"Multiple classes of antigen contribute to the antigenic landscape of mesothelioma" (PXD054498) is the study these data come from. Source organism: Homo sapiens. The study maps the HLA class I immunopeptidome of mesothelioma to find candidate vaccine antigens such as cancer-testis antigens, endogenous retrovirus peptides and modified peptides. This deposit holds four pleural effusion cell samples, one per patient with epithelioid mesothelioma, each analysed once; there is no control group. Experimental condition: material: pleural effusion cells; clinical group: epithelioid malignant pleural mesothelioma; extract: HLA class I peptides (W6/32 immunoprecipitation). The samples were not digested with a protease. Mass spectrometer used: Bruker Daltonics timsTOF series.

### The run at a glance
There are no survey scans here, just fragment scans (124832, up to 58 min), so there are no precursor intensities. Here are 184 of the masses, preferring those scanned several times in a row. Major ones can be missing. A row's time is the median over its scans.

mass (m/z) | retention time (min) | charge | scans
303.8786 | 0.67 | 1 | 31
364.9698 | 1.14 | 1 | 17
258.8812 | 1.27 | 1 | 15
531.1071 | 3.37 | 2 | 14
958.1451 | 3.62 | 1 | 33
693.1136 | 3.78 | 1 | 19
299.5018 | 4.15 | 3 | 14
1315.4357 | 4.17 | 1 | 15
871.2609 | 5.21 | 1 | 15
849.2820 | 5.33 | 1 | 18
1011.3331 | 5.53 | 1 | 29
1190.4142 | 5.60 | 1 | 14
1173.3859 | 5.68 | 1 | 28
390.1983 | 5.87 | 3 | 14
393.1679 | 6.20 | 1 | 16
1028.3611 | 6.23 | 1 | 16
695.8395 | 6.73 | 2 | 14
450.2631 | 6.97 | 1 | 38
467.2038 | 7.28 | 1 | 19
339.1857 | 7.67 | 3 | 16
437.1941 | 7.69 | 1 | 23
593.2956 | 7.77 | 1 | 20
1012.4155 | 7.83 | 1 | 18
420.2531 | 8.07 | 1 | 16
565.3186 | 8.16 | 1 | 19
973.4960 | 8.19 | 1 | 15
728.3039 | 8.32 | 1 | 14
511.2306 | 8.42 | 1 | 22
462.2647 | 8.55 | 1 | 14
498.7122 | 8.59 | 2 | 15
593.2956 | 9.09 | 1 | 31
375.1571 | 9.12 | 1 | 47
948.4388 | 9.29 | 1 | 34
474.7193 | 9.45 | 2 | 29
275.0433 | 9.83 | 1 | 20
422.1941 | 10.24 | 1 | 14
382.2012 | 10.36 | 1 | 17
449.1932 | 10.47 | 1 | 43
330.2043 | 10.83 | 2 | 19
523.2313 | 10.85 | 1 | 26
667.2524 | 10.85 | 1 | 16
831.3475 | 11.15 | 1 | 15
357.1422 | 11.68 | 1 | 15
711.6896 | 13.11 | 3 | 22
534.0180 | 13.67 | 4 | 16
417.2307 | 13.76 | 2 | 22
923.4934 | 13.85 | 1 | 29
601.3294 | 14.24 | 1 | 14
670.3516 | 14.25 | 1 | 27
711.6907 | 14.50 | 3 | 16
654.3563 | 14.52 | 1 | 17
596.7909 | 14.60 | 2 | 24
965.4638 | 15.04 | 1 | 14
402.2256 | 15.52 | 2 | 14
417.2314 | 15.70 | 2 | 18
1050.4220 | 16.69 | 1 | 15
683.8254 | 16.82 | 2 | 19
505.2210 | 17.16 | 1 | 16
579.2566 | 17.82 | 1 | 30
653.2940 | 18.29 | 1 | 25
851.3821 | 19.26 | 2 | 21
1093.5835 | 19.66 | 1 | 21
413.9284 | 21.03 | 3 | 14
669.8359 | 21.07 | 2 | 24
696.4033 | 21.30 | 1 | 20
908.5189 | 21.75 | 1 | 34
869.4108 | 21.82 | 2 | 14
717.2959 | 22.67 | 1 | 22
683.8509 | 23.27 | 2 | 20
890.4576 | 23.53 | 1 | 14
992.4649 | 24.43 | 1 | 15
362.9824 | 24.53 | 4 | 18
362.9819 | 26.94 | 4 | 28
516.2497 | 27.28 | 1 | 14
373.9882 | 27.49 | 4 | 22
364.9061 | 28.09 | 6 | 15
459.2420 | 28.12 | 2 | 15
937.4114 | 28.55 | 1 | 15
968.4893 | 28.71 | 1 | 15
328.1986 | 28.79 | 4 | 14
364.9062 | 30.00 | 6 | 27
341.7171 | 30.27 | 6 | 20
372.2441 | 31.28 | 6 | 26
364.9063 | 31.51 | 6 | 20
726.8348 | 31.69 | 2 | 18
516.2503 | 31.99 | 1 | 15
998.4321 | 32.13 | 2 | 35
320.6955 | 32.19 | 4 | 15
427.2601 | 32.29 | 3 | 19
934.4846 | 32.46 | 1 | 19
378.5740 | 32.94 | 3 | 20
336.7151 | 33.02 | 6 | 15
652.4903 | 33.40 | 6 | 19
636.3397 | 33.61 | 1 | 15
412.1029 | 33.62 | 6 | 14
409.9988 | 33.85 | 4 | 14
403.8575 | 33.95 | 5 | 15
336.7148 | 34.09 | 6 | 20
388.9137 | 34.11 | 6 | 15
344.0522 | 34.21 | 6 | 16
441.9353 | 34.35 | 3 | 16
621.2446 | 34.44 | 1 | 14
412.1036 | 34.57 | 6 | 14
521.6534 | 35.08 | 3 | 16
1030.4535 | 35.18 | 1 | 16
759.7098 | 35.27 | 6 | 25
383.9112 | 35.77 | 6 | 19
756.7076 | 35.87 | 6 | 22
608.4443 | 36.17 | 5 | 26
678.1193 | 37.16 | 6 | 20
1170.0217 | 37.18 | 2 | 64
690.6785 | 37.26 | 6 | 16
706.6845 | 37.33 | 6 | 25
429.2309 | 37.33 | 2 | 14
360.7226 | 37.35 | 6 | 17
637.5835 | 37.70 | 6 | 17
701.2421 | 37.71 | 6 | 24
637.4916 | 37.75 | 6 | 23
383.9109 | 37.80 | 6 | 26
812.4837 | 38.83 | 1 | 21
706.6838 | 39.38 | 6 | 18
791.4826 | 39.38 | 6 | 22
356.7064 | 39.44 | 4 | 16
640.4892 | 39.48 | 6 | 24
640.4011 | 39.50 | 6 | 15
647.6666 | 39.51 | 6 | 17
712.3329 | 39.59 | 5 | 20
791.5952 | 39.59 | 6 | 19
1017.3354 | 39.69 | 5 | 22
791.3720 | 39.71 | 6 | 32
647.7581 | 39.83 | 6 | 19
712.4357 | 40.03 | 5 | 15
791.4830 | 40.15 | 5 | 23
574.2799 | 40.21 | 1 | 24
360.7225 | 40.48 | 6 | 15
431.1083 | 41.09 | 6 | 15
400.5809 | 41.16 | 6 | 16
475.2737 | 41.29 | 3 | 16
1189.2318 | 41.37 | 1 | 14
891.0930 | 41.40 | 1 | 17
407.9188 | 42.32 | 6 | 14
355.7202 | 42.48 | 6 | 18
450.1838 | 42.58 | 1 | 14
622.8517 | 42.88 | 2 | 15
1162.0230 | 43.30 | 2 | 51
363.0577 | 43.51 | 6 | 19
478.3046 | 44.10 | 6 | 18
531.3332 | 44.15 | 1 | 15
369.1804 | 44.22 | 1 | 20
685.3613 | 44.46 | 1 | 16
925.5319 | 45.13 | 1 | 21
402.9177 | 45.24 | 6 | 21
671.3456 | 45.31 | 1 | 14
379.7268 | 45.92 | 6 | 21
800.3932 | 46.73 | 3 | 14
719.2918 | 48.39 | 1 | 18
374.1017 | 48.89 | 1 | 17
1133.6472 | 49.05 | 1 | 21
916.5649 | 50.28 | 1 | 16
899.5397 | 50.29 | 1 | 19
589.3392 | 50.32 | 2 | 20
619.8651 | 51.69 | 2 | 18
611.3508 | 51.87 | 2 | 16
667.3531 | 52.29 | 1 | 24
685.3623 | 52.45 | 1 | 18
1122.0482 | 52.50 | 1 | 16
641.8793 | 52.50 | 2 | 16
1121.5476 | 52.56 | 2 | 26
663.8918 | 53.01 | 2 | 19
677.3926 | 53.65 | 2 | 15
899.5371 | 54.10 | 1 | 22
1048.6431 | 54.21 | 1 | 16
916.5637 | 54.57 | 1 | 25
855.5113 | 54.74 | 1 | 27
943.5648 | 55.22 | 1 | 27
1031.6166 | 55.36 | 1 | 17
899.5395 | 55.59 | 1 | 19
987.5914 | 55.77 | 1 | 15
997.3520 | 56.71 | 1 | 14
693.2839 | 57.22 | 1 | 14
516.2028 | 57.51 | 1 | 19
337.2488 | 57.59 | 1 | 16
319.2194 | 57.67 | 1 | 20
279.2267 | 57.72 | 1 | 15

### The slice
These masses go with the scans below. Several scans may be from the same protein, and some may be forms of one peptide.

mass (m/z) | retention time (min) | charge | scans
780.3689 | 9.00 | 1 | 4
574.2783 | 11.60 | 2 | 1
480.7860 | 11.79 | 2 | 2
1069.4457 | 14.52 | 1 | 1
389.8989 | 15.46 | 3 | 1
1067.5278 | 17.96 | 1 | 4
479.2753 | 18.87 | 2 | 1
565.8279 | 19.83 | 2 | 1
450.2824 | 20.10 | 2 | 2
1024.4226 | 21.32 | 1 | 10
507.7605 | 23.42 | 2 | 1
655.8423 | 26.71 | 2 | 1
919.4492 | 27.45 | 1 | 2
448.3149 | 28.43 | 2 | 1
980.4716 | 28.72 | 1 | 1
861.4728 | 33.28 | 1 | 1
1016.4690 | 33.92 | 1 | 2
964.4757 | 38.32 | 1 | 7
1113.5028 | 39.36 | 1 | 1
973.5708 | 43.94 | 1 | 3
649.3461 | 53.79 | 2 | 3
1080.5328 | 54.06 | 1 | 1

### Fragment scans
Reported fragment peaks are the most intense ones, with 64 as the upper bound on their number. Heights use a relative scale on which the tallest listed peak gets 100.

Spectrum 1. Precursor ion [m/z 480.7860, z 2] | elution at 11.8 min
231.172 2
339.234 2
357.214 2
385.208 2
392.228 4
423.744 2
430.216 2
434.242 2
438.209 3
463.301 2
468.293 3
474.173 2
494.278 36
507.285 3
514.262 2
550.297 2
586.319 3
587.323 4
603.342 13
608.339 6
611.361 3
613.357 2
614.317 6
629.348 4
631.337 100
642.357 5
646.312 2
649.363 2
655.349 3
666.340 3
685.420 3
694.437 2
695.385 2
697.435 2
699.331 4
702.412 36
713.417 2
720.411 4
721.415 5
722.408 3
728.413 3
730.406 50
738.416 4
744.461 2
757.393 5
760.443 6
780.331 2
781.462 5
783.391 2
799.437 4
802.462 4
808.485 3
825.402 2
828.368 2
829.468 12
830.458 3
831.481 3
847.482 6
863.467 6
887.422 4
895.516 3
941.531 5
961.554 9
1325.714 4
Candidates, best first:
#1 TVRHHVVL | 90%
What each peak is: b5 at 631.337, b6 at 730.406, b4 at 494.278, a6 at 702.412, a5 at 603.342, b7 at 829.468, y6 at 760.443, b5-NH3 at 614.317, b7+i at 830.458, b3 at 357.214, y2 at 231.172

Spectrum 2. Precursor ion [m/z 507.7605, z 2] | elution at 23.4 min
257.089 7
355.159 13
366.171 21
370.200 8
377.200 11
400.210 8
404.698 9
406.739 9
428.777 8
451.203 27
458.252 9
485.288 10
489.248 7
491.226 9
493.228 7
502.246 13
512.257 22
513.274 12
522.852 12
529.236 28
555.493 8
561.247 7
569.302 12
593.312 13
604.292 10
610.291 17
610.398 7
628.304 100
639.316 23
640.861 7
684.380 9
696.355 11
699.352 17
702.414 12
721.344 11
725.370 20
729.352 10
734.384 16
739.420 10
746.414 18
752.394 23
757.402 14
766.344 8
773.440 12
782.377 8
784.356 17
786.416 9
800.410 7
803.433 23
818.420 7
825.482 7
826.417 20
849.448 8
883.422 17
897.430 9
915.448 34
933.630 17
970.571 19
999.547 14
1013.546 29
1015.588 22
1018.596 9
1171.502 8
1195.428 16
Candidates, best first:
#1 VYIHDPTGL | 99%
What each peak is: b5 at 628.304, y8 at 915.448, YIHD internal at 529.236, y6 at 639.316, y7 at 752.394, IHD internal at 366.171, b6 at 725.370, b7 at 826.417, b8 at 883.422, b5-H2O at 610.291, y7-H2O at 734.384, y5 at 502.246, b4 at 513.274, a4 at 485.288, b7-H2O²⁺ at 404.698, y8-H2O at 897.430

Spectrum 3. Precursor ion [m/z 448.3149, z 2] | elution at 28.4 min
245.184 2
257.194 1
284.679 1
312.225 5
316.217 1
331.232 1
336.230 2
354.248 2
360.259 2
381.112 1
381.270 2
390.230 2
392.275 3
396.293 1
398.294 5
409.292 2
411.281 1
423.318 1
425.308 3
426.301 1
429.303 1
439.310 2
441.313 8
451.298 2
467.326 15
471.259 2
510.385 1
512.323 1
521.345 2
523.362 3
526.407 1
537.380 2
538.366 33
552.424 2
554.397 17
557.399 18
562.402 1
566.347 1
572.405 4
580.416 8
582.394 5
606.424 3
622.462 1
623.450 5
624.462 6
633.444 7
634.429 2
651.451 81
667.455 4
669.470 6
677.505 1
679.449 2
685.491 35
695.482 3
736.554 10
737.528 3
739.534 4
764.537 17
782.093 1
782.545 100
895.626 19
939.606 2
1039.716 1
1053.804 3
Candidates, best first:
#1 LPKKLALL | 99%
What each peak is: y7 at 782.545, b6 at 651.451, y6 at 685.491, PKKLA internal at 538.366, p at 895.626, y5 at 557.399, b7 at 764.537, b4 at 467.326, b5 at 580.416, KKLA internal at 441.313, b6-H2O at 633.444, a6 at 623.450, a5 at 552.424, y2 at 245.184, p-H2O²⁺ at 439.310, b6-NH3 at 634.429, PKK internal at 354.248, KK internal at 257.194, y3 at 316.217, b5-H2O at 562.402, KLAL internal at 426.301, y4 at 429.303

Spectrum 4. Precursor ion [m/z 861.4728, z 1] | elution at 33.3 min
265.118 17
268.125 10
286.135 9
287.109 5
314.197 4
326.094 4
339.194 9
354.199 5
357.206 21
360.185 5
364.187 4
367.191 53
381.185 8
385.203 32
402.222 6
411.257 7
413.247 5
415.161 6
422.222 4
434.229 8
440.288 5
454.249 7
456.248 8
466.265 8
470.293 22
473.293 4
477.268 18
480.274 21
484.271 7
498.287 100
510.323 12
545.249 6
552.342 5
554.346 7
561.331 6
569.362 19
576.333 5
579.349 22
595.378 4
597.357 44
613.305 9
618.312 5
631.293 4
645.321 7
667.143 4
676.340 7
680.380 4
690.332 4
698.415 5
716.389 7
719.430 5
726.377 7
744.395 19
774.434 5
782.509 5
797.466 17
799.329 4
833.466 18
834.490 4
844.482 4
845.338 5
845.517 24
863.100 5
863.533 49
Candidates, best first:
#1 SPTVIVM[Oxidation]V | 99%
What each peak is: b5 at 498.287, b4-H2O at 367.191, b6 at 597.357, b4 at 385.203, b6-H2O at 579.349, a5 at 470.293, a4 at 357.206, b5-H2O at 480.274, a6 at 569.362, b7 at 744.395, y4 at 477.268, p-CH4SO at 797.466, y2 at 265.118, PTVIV internal at 510.323, b3 at 286.135, PTVI internal at 411.257, b7-H2O at 726.377, a7 at 716.389, y5 at 576.333, IVM[Oxidation] internal at 360.185, y7 at 774.434, b7-CH4SO at 680.380, y3 at 364.187

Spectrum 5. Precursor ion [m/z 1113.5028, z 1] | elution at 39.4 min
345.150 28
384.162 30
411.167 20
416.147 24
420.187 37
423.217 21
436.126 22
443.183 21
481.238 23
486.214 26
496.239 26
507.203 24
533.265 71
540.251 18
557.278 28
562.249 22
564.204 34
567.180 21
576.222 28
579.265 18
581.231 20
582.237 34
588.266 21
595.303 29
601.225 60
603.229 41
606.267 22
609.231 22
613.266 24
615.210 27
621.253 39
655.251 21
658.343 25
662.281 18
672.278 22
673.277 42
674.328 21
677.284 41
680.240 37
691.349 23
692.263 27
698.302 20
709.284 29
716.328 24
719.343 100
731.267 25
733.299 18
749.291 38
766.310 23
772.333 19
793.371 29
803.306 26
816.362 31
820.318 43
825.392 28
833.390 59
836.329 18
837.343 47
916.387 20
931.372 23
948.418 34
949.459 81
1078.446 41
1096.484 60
Candidates, best first:
#1 IYAGQWNDF | 99%
What each peak is: b6 at 719.343, b5 at 533.265, b7 at 833.390, y7 at 837.343, y7-NH3 at 820.318, y6-NH3 at 749.291, YAGQ internal at 420.187, y4-NH3 at 564.204, b8 at 948.418, b7-NH3 at 816.362, y5 at 709.284, y5-NH3 at 692.263, WND internal at 416.147, b8-NH3 at 931.372, a6 at 691.349, y6 at 766.310, y4 at 581.231

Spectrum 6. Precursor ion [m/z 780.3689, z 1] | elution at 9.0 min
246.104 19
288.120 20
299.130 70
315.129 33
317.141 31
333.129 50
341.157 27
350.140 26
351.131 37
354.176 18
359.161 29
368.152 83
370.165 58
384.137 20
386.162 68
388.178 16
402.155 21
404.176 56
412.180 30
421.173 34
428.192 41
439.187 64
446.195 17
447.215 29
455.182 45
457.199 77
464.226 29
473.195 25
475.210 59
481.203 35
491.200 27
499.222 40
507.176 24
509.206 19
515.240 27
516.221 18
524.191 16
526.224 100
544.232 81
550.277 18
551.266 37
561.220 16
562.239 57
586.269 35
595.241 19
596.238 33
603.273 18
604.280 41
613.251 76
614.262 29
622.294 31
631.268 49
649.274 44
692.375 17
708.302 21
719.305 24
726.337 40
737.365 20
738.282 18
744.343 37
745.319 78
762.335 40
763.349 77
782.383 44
Candidates, best first:
#1 ASASSASSI | 95%
What each peak is: b7-H2O at 544.232, p-NH3 at 763.349, b6-H2O at 457.199, b4-H2O at 299.130, b5-H2O at 386.162, b6 at 475.210, b7 at 562.239, b5 at 404.176, b8-H2O at 631.268, b8 at 649.274, y7-H2O at 604.280, p-H2O at 762.335, y6 at 551.266, y7 at 622.294, b4 at 317.141, y5 at 464.226, a6 at 447.215, SAS internal at 246.104

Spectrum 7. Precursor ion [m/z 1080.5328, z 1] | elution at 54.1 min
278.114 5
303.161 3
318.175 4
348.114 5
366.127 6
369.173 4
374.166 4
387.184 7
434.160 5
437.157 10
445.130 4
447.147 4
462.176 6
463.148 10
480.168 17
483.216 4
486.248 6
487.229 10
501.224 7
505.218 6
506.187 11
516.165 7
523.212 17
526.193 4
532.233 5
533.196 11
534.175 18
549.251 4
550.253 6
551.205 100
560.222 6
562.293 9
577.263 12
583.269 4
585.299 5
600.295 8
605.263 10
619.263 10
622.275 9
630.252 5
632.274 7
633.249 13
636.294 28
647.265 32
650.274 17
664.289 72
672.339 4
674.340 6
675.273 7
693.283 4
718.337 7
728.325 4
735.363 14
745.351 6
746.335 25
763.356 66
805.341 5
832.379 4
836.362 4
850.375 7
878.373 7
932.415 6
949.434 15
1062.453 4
Candidates, best first:
#1 NYSDAIVWL | 99%
What each peak is: b5 at 551.205, b6 at 664.289, b7 at 763.356, b6-NH3 at 647.265, a6 at 636.294, b7-NH3 at 746.335, b5-NH3 at 534.175, b4 at 480.168, a5 at 523.212, b8 at 949.434, a7 at 735.363, b5-H2O at 533.196, YSDA internal at 437.157, SDAI internal at 387.184, b8-NH3 at 932.415, YSD internal at 366.127, b7-H2O at 745.351, b2 at 278.114, YSD-H2O internal at 348.114, y2 at 318.175

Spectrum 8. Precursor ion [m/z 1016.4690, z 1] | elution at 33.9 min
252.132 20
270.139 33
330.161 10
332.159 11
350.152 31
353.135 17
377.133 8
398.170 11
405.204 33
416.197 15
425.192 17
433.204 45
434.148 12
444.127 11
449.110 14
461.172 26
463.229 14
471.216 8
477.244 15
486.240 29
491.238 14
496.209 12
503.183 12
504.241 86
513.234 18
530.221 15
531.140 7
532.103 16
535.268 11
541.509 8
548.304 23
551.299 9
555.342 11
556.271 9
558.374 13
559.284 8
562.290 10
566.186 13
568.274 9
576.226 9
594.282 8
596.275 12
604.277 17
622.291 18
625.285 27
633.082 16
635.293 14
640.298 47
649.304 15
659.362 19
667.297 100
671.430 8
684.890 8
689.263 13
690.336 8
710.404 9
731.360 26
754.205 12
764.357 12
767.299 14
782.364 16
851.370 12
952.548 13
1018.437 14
Candidates, best first:
#1 AYPTAYPSF | 95%
What each peak is: b6 at 667.297, b5 at 504.241, b4 at 433.204, a4 at 405.204, PTA internal at 270.139, b5-H2O at 486.240, PTA-H2O internal at 252.132, y4 at 513.234, y7 at 782.364, b6-H2O at 649.304, b8 at 851.370, b7 at 764.357, b3 at 332.159

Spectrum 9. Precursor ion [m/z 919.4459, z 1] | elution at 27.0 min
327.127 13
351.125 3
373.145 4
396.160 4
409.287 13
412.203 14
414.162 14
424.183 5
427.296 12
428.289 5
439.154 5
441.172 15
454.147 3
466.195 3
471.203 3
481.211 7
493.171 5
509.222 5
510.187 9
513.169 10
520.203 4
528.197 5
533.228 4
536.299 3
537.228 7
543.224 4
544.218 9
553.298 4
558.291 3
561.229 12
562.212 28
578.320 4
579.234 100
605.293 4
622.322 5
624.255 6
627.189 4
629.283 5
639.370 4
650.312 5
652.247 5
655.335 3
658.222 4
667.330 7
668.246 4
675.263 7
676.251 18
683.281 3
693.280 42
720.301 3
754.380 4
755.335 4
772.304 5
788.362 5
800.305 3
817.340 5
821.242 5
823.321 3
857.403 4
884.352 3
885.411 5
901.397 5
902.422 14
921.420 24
Candidates, best first:
#1 ILNPDNSF | 95%
What each peak is: y5 at 579.234, y6 at 693.280, y5-NH3 at 562.212, y6-NH3 at 676.251, NPDN internal at 441.172, p-NH3 at 902.422, PDNS internal at 414.162, NPD internal at 327.127, y5-H2O at 561.229, y6-H2O at 675.263, b6 at 667.330, b6-NH3 at 650.312, y7-H2O at 788.362, b5 at 553.298, b7 at 754.380

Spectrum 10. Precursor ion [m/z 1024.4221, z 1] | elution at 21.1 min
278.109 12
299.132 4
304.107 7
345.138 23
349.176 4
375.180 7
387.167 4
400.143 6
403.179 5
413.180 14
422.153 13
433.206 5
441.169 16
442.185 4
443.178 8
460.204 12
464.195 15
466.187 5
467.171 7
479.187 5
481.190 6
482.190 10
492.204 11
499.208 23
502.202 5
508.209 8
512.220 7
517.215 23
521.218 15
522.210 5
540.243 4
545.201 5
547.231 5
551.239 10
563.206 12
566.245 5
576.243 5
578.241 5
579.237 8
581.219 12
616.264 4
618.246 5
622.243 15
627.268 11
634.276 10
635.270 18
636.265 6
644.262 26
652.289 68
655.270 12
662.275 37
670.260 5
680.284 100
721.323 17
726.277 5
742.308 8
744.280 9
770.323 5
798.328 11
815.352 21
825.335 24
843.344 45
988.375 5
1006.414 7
Candidates, best first:
#1 TSDVGGYYY | 99%
What each peak is: b7 at 680.284, a7 at 652.289, b8 at 843.344, b7-H2O at 662.275, b8-H2O at 825.335, b6-H2O at 499.208, y2 at 345.138, b6 at 517.215, a8 at 815.352, y6 at 721.323, GGYY internal at 441.169, y5 at 622.243, GGY internal at 278.109, b5 at 460.204, y3 at 508.209, b3 at 304.107, a4 at 375.180, p-H2O at 1006.414, b4 at 403.179, b5-H2O at 442.185

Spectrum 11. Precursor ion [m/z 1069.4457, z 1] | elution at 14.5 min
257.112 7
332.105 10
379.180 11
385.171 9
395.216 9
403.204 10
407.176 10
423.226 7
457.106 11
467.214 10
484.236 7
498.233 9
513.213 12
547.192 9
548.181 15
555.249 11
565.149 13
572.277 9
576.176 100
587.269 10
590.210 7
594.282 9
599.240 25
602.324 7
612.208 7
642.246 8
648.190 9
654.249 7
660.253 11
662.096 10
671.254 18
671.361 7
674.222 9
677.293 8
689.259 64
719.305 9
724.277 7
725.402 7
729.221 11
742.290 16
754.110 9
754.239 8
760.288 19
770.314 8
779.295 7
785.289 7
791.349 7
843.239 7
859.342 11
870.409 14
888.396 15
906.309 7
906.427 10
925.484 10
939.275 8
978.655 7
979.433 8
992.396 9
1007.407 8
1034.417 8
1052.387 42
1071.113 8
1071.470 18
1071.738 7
Candidates, best first:
#1 DTDDEIAKY | 90%
What each peak is: b5 at 576.176, b6 at 689.259, b7 at 760.288, b6-H2O at 671.254, b7-H2O at 742.290, b8 at 888.396, a5 at 548.181, b8-H2O at 870.409, b3 at 332.105

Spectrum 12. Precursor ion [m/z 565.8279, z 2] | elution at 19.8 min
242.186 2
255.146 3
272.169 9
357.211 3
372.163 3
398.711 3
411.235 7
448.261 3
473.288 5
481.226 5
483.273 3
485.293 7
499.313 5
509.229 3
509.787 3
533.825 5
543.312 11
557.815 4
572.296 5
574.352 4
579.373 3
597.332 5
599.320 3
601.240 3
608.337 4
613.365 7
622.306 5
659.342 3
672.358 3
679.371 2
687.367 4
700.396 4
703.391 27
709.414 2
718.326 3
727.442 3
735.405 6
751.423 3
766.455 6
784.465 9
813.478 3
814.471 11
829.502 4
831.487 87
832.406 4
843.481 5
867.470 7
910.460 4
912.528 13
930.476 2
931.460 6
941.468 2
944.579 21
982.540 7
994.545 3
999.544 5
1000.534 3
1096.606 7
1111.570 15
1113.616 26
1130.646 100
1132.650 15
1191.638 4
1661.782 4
Candidates, best first:
#1 WLKEKVQSL | 99%
What each peak is: p at 1130.646, y7 at 831.487, y6 at 703.391, y8 at 944.579, b7 at 912.528, y7-NH3 at 814.471, a2 at 272.169, b6 at 784.465, b3-NH3 at 411.235, b8-NH3 at 982.540, b6-H2O at 766.455, b8 at 999.544, LKEK internal at 499.313, y5 at 574.352, y7-H2O at 813.478, b8+i at 1000.534, b7-NH3²⁺ at 448.261, EKV internal at 357.211

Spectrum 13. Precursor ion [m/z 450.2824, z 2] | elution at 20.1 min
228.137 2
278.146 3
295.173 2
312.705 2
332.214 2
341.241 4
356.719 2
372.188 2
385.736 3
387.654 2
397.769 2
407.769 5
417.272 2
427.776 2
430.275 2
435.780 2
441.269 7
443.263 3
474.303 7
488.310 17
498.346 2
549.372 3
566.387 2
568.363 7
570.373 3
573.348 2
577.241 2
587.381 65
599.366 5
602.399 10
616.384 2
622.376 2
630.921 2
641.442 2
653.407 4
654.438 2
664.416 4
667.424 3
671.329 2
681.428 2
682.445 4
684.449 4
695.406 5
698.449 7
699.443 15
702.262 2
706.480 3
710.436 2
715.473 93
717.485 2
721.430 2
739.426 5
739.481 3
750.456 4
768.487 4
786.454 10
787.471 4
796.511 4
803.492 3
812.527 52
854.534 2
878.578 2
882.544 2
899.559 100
Candidates, best first:
#1 SPKVRLSL | 99%
What each peak is: p at 899.559, y6 at 715.473, y5 at 587.381, y7 at 812.527, y4 at 488.310, y6-NH3 at 698.449, b5 at 568.363, p-H2O²⁺ at 441.269, b7-H2O at 750.456, b6-NH3 at 664.416, y3 at 332.214, b3-H2O at 295.173, b6 at 681.428, y7-H2O²⁺ at 397.769

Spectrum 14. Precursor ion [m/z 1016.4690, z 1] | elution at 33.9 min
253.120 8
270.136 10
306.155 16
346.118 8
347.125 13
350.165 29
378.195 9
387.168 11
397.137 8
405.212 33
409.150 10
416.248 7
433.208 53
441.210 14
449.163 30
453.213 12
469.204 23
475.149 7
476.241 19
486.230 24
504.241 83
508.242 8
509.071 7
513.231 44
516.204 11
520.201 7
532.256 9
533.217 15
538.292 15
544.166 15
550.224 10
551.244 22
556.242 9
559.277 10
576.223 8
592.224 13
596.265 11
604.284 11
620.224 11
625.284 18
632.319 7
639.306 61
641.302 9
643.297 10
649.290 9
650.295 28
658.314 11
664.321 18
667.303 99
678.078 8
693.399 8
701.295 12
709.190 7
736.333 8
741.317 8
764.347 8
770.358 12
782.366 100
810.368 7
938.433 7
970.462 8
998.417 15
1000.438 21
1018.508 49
The same precursor as scan 8 and at about the same time. Recurring here: that scan's b4, b5, b6, b7, y4 and y7.
Candidates, best first:
#1 AYPTAYPSF | 98%
What each peak is: y7 at 782.366, b6 at 667.303, b5 at 504.241, a6 at 639.306, b4 at 433.208, y4 at 513.231, a4 at 405.212, y3 at 350.165, b5-H2O at 486.230, a5 at 476.241, b6-H2O at 649.290, b7 at 764.347, y2 at 253.120

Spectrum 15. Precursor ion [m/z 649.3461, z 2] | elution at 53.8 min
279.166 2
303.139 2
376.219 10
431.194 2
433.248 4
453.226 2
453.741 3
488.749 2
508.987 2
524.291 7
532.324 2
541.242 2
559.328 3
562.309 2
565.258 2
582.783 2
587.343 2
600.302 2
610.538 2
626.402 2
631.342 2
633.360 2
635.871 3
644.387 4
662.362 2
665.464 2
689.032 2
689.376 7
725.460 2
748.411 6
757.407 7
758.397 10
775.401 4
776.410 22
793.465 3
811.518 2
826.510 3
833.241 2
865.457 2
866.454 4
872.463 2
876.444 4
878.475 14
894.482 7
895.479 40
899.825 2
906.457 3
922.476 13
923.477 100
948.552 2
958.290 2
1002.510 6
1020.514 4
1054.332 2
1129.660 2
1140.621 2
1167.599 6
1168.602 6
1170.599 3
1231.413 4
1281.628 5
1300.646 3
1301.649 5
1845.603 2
Candidates, best first: none found

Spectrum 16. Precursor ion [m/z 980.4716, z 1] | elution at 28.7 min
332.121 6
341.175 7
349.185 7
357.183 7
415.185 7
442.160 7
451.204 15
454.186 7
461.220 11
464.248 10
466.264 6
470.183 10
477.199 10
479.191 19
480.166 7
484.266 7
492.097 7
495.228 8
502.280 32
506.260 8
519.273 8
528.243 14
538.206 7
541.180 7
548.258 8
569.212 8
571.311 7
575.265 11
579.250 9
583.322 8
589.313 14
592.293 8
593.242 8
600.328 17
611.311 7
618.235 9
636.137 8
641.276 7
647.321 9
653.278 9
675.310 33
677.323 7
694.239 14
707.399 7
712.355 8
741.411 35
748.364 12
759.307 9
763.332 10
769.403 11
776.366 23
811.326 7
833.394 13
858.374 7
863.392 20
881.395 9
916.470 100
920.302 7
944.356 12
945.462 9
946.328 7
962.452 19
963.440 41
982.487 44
Candidates, best first:
#1 FPM[Oxidation]SPVTSV | 95%
What each peak is: p-CH4SO at 916.470, p-NH3 at 963.440, b6 at 675.310, y5 at 502.280, b7 at 776.366, b8 at 863.392, p-H2O at 962.452, b4 at 479.191, PM[Oxidation]SPV internal at 528.243, y6 at 589.313, y8 at 833.394, a7 at 748.364, y8-CH4SO at 769.403, a6 at 647.321, b7-CH4SO at 712.355, y6-H2O at 571.311, b6-CH4SO at 611.311, y5-H2O at 484.266, PM[Oxidation]S internal at 332.121

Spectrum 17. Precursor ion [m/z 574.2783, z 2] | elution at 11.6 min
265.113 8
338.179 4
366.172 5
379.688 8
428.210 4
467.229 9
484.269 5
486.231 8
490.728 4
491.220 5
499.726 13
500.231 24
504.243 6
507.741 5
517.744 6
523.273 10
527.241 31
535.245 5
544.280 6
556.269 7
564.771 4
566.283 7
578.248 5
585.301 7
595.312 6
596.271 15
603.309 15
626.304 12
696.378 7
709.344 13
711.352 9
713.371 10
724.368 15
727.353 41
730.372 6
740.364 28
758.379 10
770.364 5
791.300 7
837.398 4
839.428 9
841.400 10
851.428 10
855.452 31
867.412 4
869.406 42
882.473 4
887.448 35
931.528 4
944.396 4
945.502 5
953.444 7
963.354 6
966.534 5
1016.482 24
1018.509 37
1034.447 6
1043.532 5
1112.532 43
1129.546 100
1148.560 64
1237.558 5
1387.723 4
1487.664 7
Candidates, best first:
#1 EYKTVHEEL | 99%
What each peak is: b7-H2O at 869.406, y6 at 727.353, y8 at 1018.509, y4 at 527.241, y7 at 855.452, b6-H2O at 740.364, b8-NH3²⁺ at 500.231, b8 at 1016.482, b5-H2O at 603.309, b8-H2O²⁺ at 499.726, y6-H2O at 709.344, y5 at 626.304, b6 at 758.379, b6²⁺ at 379.688, a2 at 265.113, b4-H2O at 504.243, a6 at 730.372, VHE internal at 366.172, TVH internal at 338.179

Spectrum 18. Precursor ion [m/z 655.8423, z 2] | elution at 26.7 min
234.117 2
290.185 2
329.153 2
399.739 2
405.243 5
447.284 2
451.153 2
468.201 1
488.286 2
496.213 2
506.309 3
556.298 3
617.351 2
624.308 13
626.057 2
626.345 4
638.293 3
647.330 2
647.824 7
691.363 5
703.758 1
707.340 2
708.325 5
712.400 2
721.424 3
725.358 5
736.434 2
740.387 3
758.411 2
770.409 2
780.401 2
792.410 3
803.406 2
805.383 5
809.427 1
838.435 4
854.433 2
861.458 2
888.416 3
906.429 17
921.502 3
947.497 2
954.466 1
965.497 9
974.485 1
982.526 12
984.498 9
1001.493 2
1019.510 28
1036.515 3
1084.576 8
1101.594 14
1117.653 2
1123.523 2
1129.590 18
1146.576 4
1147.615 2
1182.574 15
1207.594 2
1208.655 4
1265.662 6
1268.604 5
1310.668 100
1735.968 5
Candidates, best first:
#1 KYITKSFNFY | 99%
What each peak is: p at 1310.668, y8 at 1019.510, b9 at 1129.590, y7 at 906.429, y9 at 1182.574, a9 at 1101.594, b8 at 982.526, b8-NH3 at 965.497, y6 at 805.383, b3 at 405.243, b9-H2O²⁺ at 556.298, b6 at 721.424, y7-H2O at 888.416, b4-H2O at 488.286, p-NH3²⁺ at 647.330, y8-H2O at 1001.493, y2 at 329.153, SFNF internal at 496.213, b5-NH3 at 617.351

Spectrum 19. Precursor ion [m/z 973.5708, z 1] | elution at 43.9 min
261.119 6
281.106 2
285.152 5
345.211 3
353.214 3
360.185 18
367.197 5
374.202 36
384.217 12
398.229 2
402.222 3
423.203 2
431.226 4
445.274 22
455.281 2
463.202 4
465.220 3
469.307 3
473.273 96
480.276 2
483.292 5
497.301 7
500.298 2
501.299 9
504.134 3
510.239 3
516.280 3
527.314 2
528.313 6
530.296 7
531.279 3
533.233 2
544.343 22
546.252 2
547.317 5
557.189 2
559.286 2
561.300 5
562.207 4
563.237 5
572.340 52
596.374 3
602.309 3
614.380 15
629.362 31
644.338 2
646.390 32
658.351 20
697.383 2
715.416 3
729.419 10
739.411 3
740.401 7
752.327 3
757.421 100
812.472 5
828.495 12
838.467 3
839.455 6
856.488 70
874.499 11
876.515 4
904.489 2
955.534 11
Candidates, best first:
#1 VPYLVGQVV | 99%
What each peak is: b7 at 757.421, b4 at 473.273, b8 at 856.488, b5 at 572.340, PYL internal at 374.202, b6 at 629.362, a5 at 544.343, a4 at 445.274, PYLVGQ internal at 658.351, b3 at 360.185, y6 at 614.380, a8 at 828.495, y4-H2O at 384.217, y8 at 874.499, a7 at 729.419, y5 at 501.299, PYLVG internal at 530.296, b7-NH3 at 740.401, b8-NH3 at 839.455, PY internal at 261.119, VGQ internal at 285.152, b7-H2O at 739.411, y3 at 345.211, b8-H2O at 838.467

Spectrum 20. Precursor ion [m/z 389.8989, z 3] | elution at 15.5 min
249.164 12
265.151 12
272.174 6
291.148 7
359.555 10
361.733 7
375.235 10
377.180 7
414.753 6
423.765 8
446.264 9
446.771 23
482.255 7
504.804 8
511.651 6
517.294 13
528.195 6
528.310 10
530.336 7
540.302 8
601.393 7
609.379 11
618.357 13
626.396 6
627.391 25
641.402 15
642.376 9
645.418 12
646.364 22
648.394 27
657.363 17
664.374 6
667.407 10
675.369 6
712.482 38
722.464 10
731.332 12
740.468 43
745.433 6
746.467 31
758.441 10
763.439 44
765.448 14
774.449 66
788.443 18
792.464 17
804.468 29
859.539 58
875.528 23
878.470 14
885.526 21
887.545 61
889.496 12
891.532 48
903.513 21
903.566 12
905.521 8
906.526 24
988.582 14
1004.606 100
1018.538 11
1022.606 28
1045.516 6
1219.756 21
Candidates, best first:
#1 YLKDRKVFV | 99%
What each peak is: y8 at 1004.606, y7 at 891.532, y6 at 763.439, b6 at 804.468, y5 at 648.394, a7 at 875.528, b7-H2O at 885.526, b8-NH3²⁺ at 517.294, a2 at 249.164, b7 at 903.566, y2 at 265.151, KVF internal at 375.235, y7²⁺ at 446.264, y6-H2O at 745.433

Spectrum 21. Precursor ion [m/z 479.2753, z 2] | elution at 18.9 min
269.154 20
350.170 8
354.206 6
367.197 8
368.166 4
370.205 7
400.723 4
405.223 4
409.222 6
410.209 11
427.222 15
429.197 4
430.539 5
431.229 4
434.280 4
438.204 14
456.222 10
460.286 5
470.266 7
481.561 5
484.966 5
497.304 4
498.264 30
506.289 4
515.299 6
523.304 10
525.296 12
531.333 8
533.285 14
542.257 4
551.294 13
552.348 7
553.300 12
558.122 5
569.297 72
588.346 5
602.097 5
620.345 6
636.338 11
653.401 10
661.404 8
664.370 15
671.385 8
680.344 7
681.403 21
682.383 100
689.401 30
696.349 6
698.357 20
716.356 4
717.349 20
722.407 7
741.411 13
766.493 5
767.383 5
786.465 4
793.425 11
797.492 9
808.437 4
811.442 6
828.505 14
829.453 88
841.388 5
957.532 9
Candidates, best first:
#1 KFLAAGTHL | 99%
What each peak is: y7 at 682.383, y8 at 829.453, y6 at 569.297, y5 at 498.264, b7 at 689.401, y2 at 269.154, y4 at 427.222, y7-H2O at 664.370, y6-H2O at 551.294, p at 957.532, b5 at 531.333, a7 at 661.404, b7-H2O at 671.385, y3 at 370.205, p-H2O²⁺ at 470.266, y8-H2O at 811.442, y4-H2O at 409.222, b4 at 460.286, b6 at 588.346, b8-H2O at 808.437, b8-NH3²⁺ at 405.223

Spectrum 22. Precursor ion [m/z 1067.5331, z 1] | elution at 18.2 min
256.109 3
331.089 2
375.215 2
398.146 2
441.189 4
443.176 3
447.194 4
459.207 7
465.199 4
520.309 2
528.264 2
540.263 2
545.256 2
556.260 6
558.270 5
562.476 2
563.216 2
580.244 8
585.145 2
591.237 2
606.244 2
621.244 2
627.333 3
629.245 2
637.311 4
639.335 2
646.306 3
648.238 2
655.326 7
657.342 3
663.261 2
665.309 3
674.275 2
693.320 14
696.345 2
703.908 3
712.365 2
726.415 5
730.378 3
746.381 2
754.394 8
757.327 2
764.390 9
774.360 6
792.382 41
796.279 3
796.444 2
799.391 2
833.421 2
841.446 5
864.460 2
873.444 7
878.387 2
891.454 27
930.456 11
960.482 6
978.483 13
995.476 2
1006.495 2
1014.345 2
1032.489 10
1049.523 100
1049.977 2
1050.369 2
Candidates, best first:
#1 HPTEDLVVSA | 99%
What each peak is: p-H2O at 1049.523, b7 at 792.382, b8 at 891.454, b6 at 693.320, b9 at 978.483, y9 at 930.456, a7 at 764.390, b5 at 580.244, TEDL internal at 459.207, PTEDLV internal at 655.326, b8-H2O at 873.444, b9-H2O at 960.482, PTEDL internal at 556.260, b7-H2O at 774.360, b4 at 465.199, PTED internal at 443.176, y4 at 375.215, y8 at 833.421

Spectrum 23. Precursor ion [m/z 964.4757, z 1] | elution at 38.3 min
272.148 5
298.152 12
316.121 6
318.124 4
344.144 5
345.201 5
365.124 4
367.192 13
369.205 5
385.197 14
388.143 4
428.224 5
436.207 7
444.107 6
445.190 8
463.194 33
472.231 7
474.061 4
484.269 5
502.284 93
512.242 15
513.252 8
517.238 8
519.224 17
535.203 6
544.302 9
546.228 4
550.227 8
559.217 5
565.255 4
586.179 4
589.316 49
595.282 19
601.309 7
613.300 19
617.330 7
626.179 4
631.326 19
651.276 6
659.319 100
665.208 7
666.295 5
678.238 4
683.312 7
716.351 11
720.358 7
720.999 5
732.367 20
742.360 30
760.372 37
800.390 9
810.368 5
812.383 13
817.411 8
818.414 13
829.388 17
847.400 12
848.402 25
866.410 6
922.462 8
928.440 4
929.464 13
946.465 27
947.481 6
Relative to scan 16, the neutral mass is about 16.00 Da lighter. The peaks in common include that scan's y5 and y6. Shifted by that mass: scan 16's b4 to 463.194, b6 to 659.319, b7 to 760.372, b8 to 847.400, y8 to 817.411.
Candidates, best first:
#1 FPMSPVTSV | 99%
What each peak is: b6 at 659.319, y5 at 502.284, y6 at 589.316, b7 at 760.372, b4 at 463.194, b7-H2O at 742.360, p-H2O at 946.465, a7 at 732.367, PMSPVT internal at 613.300, a6 at 631.326, b8-H2O at 829.388, b8 at 847.400, b4-H2O at 445.190, y8 at 817.411, y7 at 720.358, p-H2O+i at 947.481, y5-H2O at 484.269

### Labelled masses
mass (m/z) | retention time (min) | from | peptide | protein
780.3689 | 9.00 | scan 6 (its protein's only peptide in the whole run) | ASASSASSI | PTGER1 (rests on one peptide)
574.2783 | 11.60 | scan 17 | EYKTVHEEL | DOCK9
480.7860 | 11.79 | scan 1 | TVRHHVVL | STAB1
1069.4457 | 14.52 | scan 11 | DTDDEIAKY | CANX
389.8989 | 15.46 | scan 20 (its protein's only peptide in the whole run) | YLKDRKVFV | ARRB2 (rests on one peptide)
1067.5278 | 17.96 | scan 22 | HPTEDLVVSA | COPA
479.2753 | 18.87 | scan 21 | KFLAAGTHL | RPSA2 (or a close relative)
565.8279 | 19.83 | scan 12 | WLKEKVQSL | COLEC12
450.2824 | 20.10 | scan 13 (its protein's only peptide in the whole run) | SPKVRLSL | TAPBPL (rests on one peptide)
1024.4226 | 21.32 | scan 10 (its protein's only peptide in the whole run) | TSDVGGYYY | MAP1B (rests on one peptide)
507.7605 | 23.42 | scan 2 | VYIHDPTGL | STAB1
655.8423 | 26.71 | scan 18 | KYITKSFNFY | PARN
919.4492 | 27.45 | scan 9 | ILNPDNSF | CANX
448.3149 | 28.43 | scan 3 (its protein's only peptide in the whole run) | LPKKLALL | C19orf53 (rests on one peptide)
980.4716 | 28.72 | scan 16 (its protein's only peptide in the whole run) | FPM[Oxidation]SPVTSV | LILRB4 (rests on one peptide)
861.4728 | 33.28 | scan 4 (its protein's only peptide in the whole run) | SPTVIVM[Oxidation]V | PFKFB3 (rests on one peptide)
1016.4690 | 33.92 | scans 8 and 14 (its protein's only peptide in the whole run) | AYPTAYPSF | SMAP2 (rests on one peptide)
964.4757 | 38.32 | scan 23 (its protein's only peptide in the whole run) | FPMSPVTSV | LILRB4 (rests on one peptide)
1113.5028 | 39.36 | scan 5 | IYAGQWNDF | COLEC12
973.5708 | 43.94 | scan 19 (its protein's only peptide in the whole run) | VPYLVGQVV | UROD (rests on one peptide)
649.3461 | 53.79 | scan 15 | unknown | -
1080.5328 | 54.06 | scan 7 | NYSDAIVWL | NARS1

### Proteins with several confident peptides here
- Scans 1 and 2: 2 peptides of Stabilin-1 (STAB1, Q9NY15). These scans cover residues 692-700 and 1186-1193 of its 2570 residues.
- Scans 5 and 12: 2 peptides of Collectin-12 (COLEC12, Q5KU26). These scans cover residues 257-265 and 712-720 of its 742 residues.
- Scans 9 and 11: 2 peptides of Calnexin (CANX, P27824). These scans cover residues 92-100 and 241-248 of its 592 residues.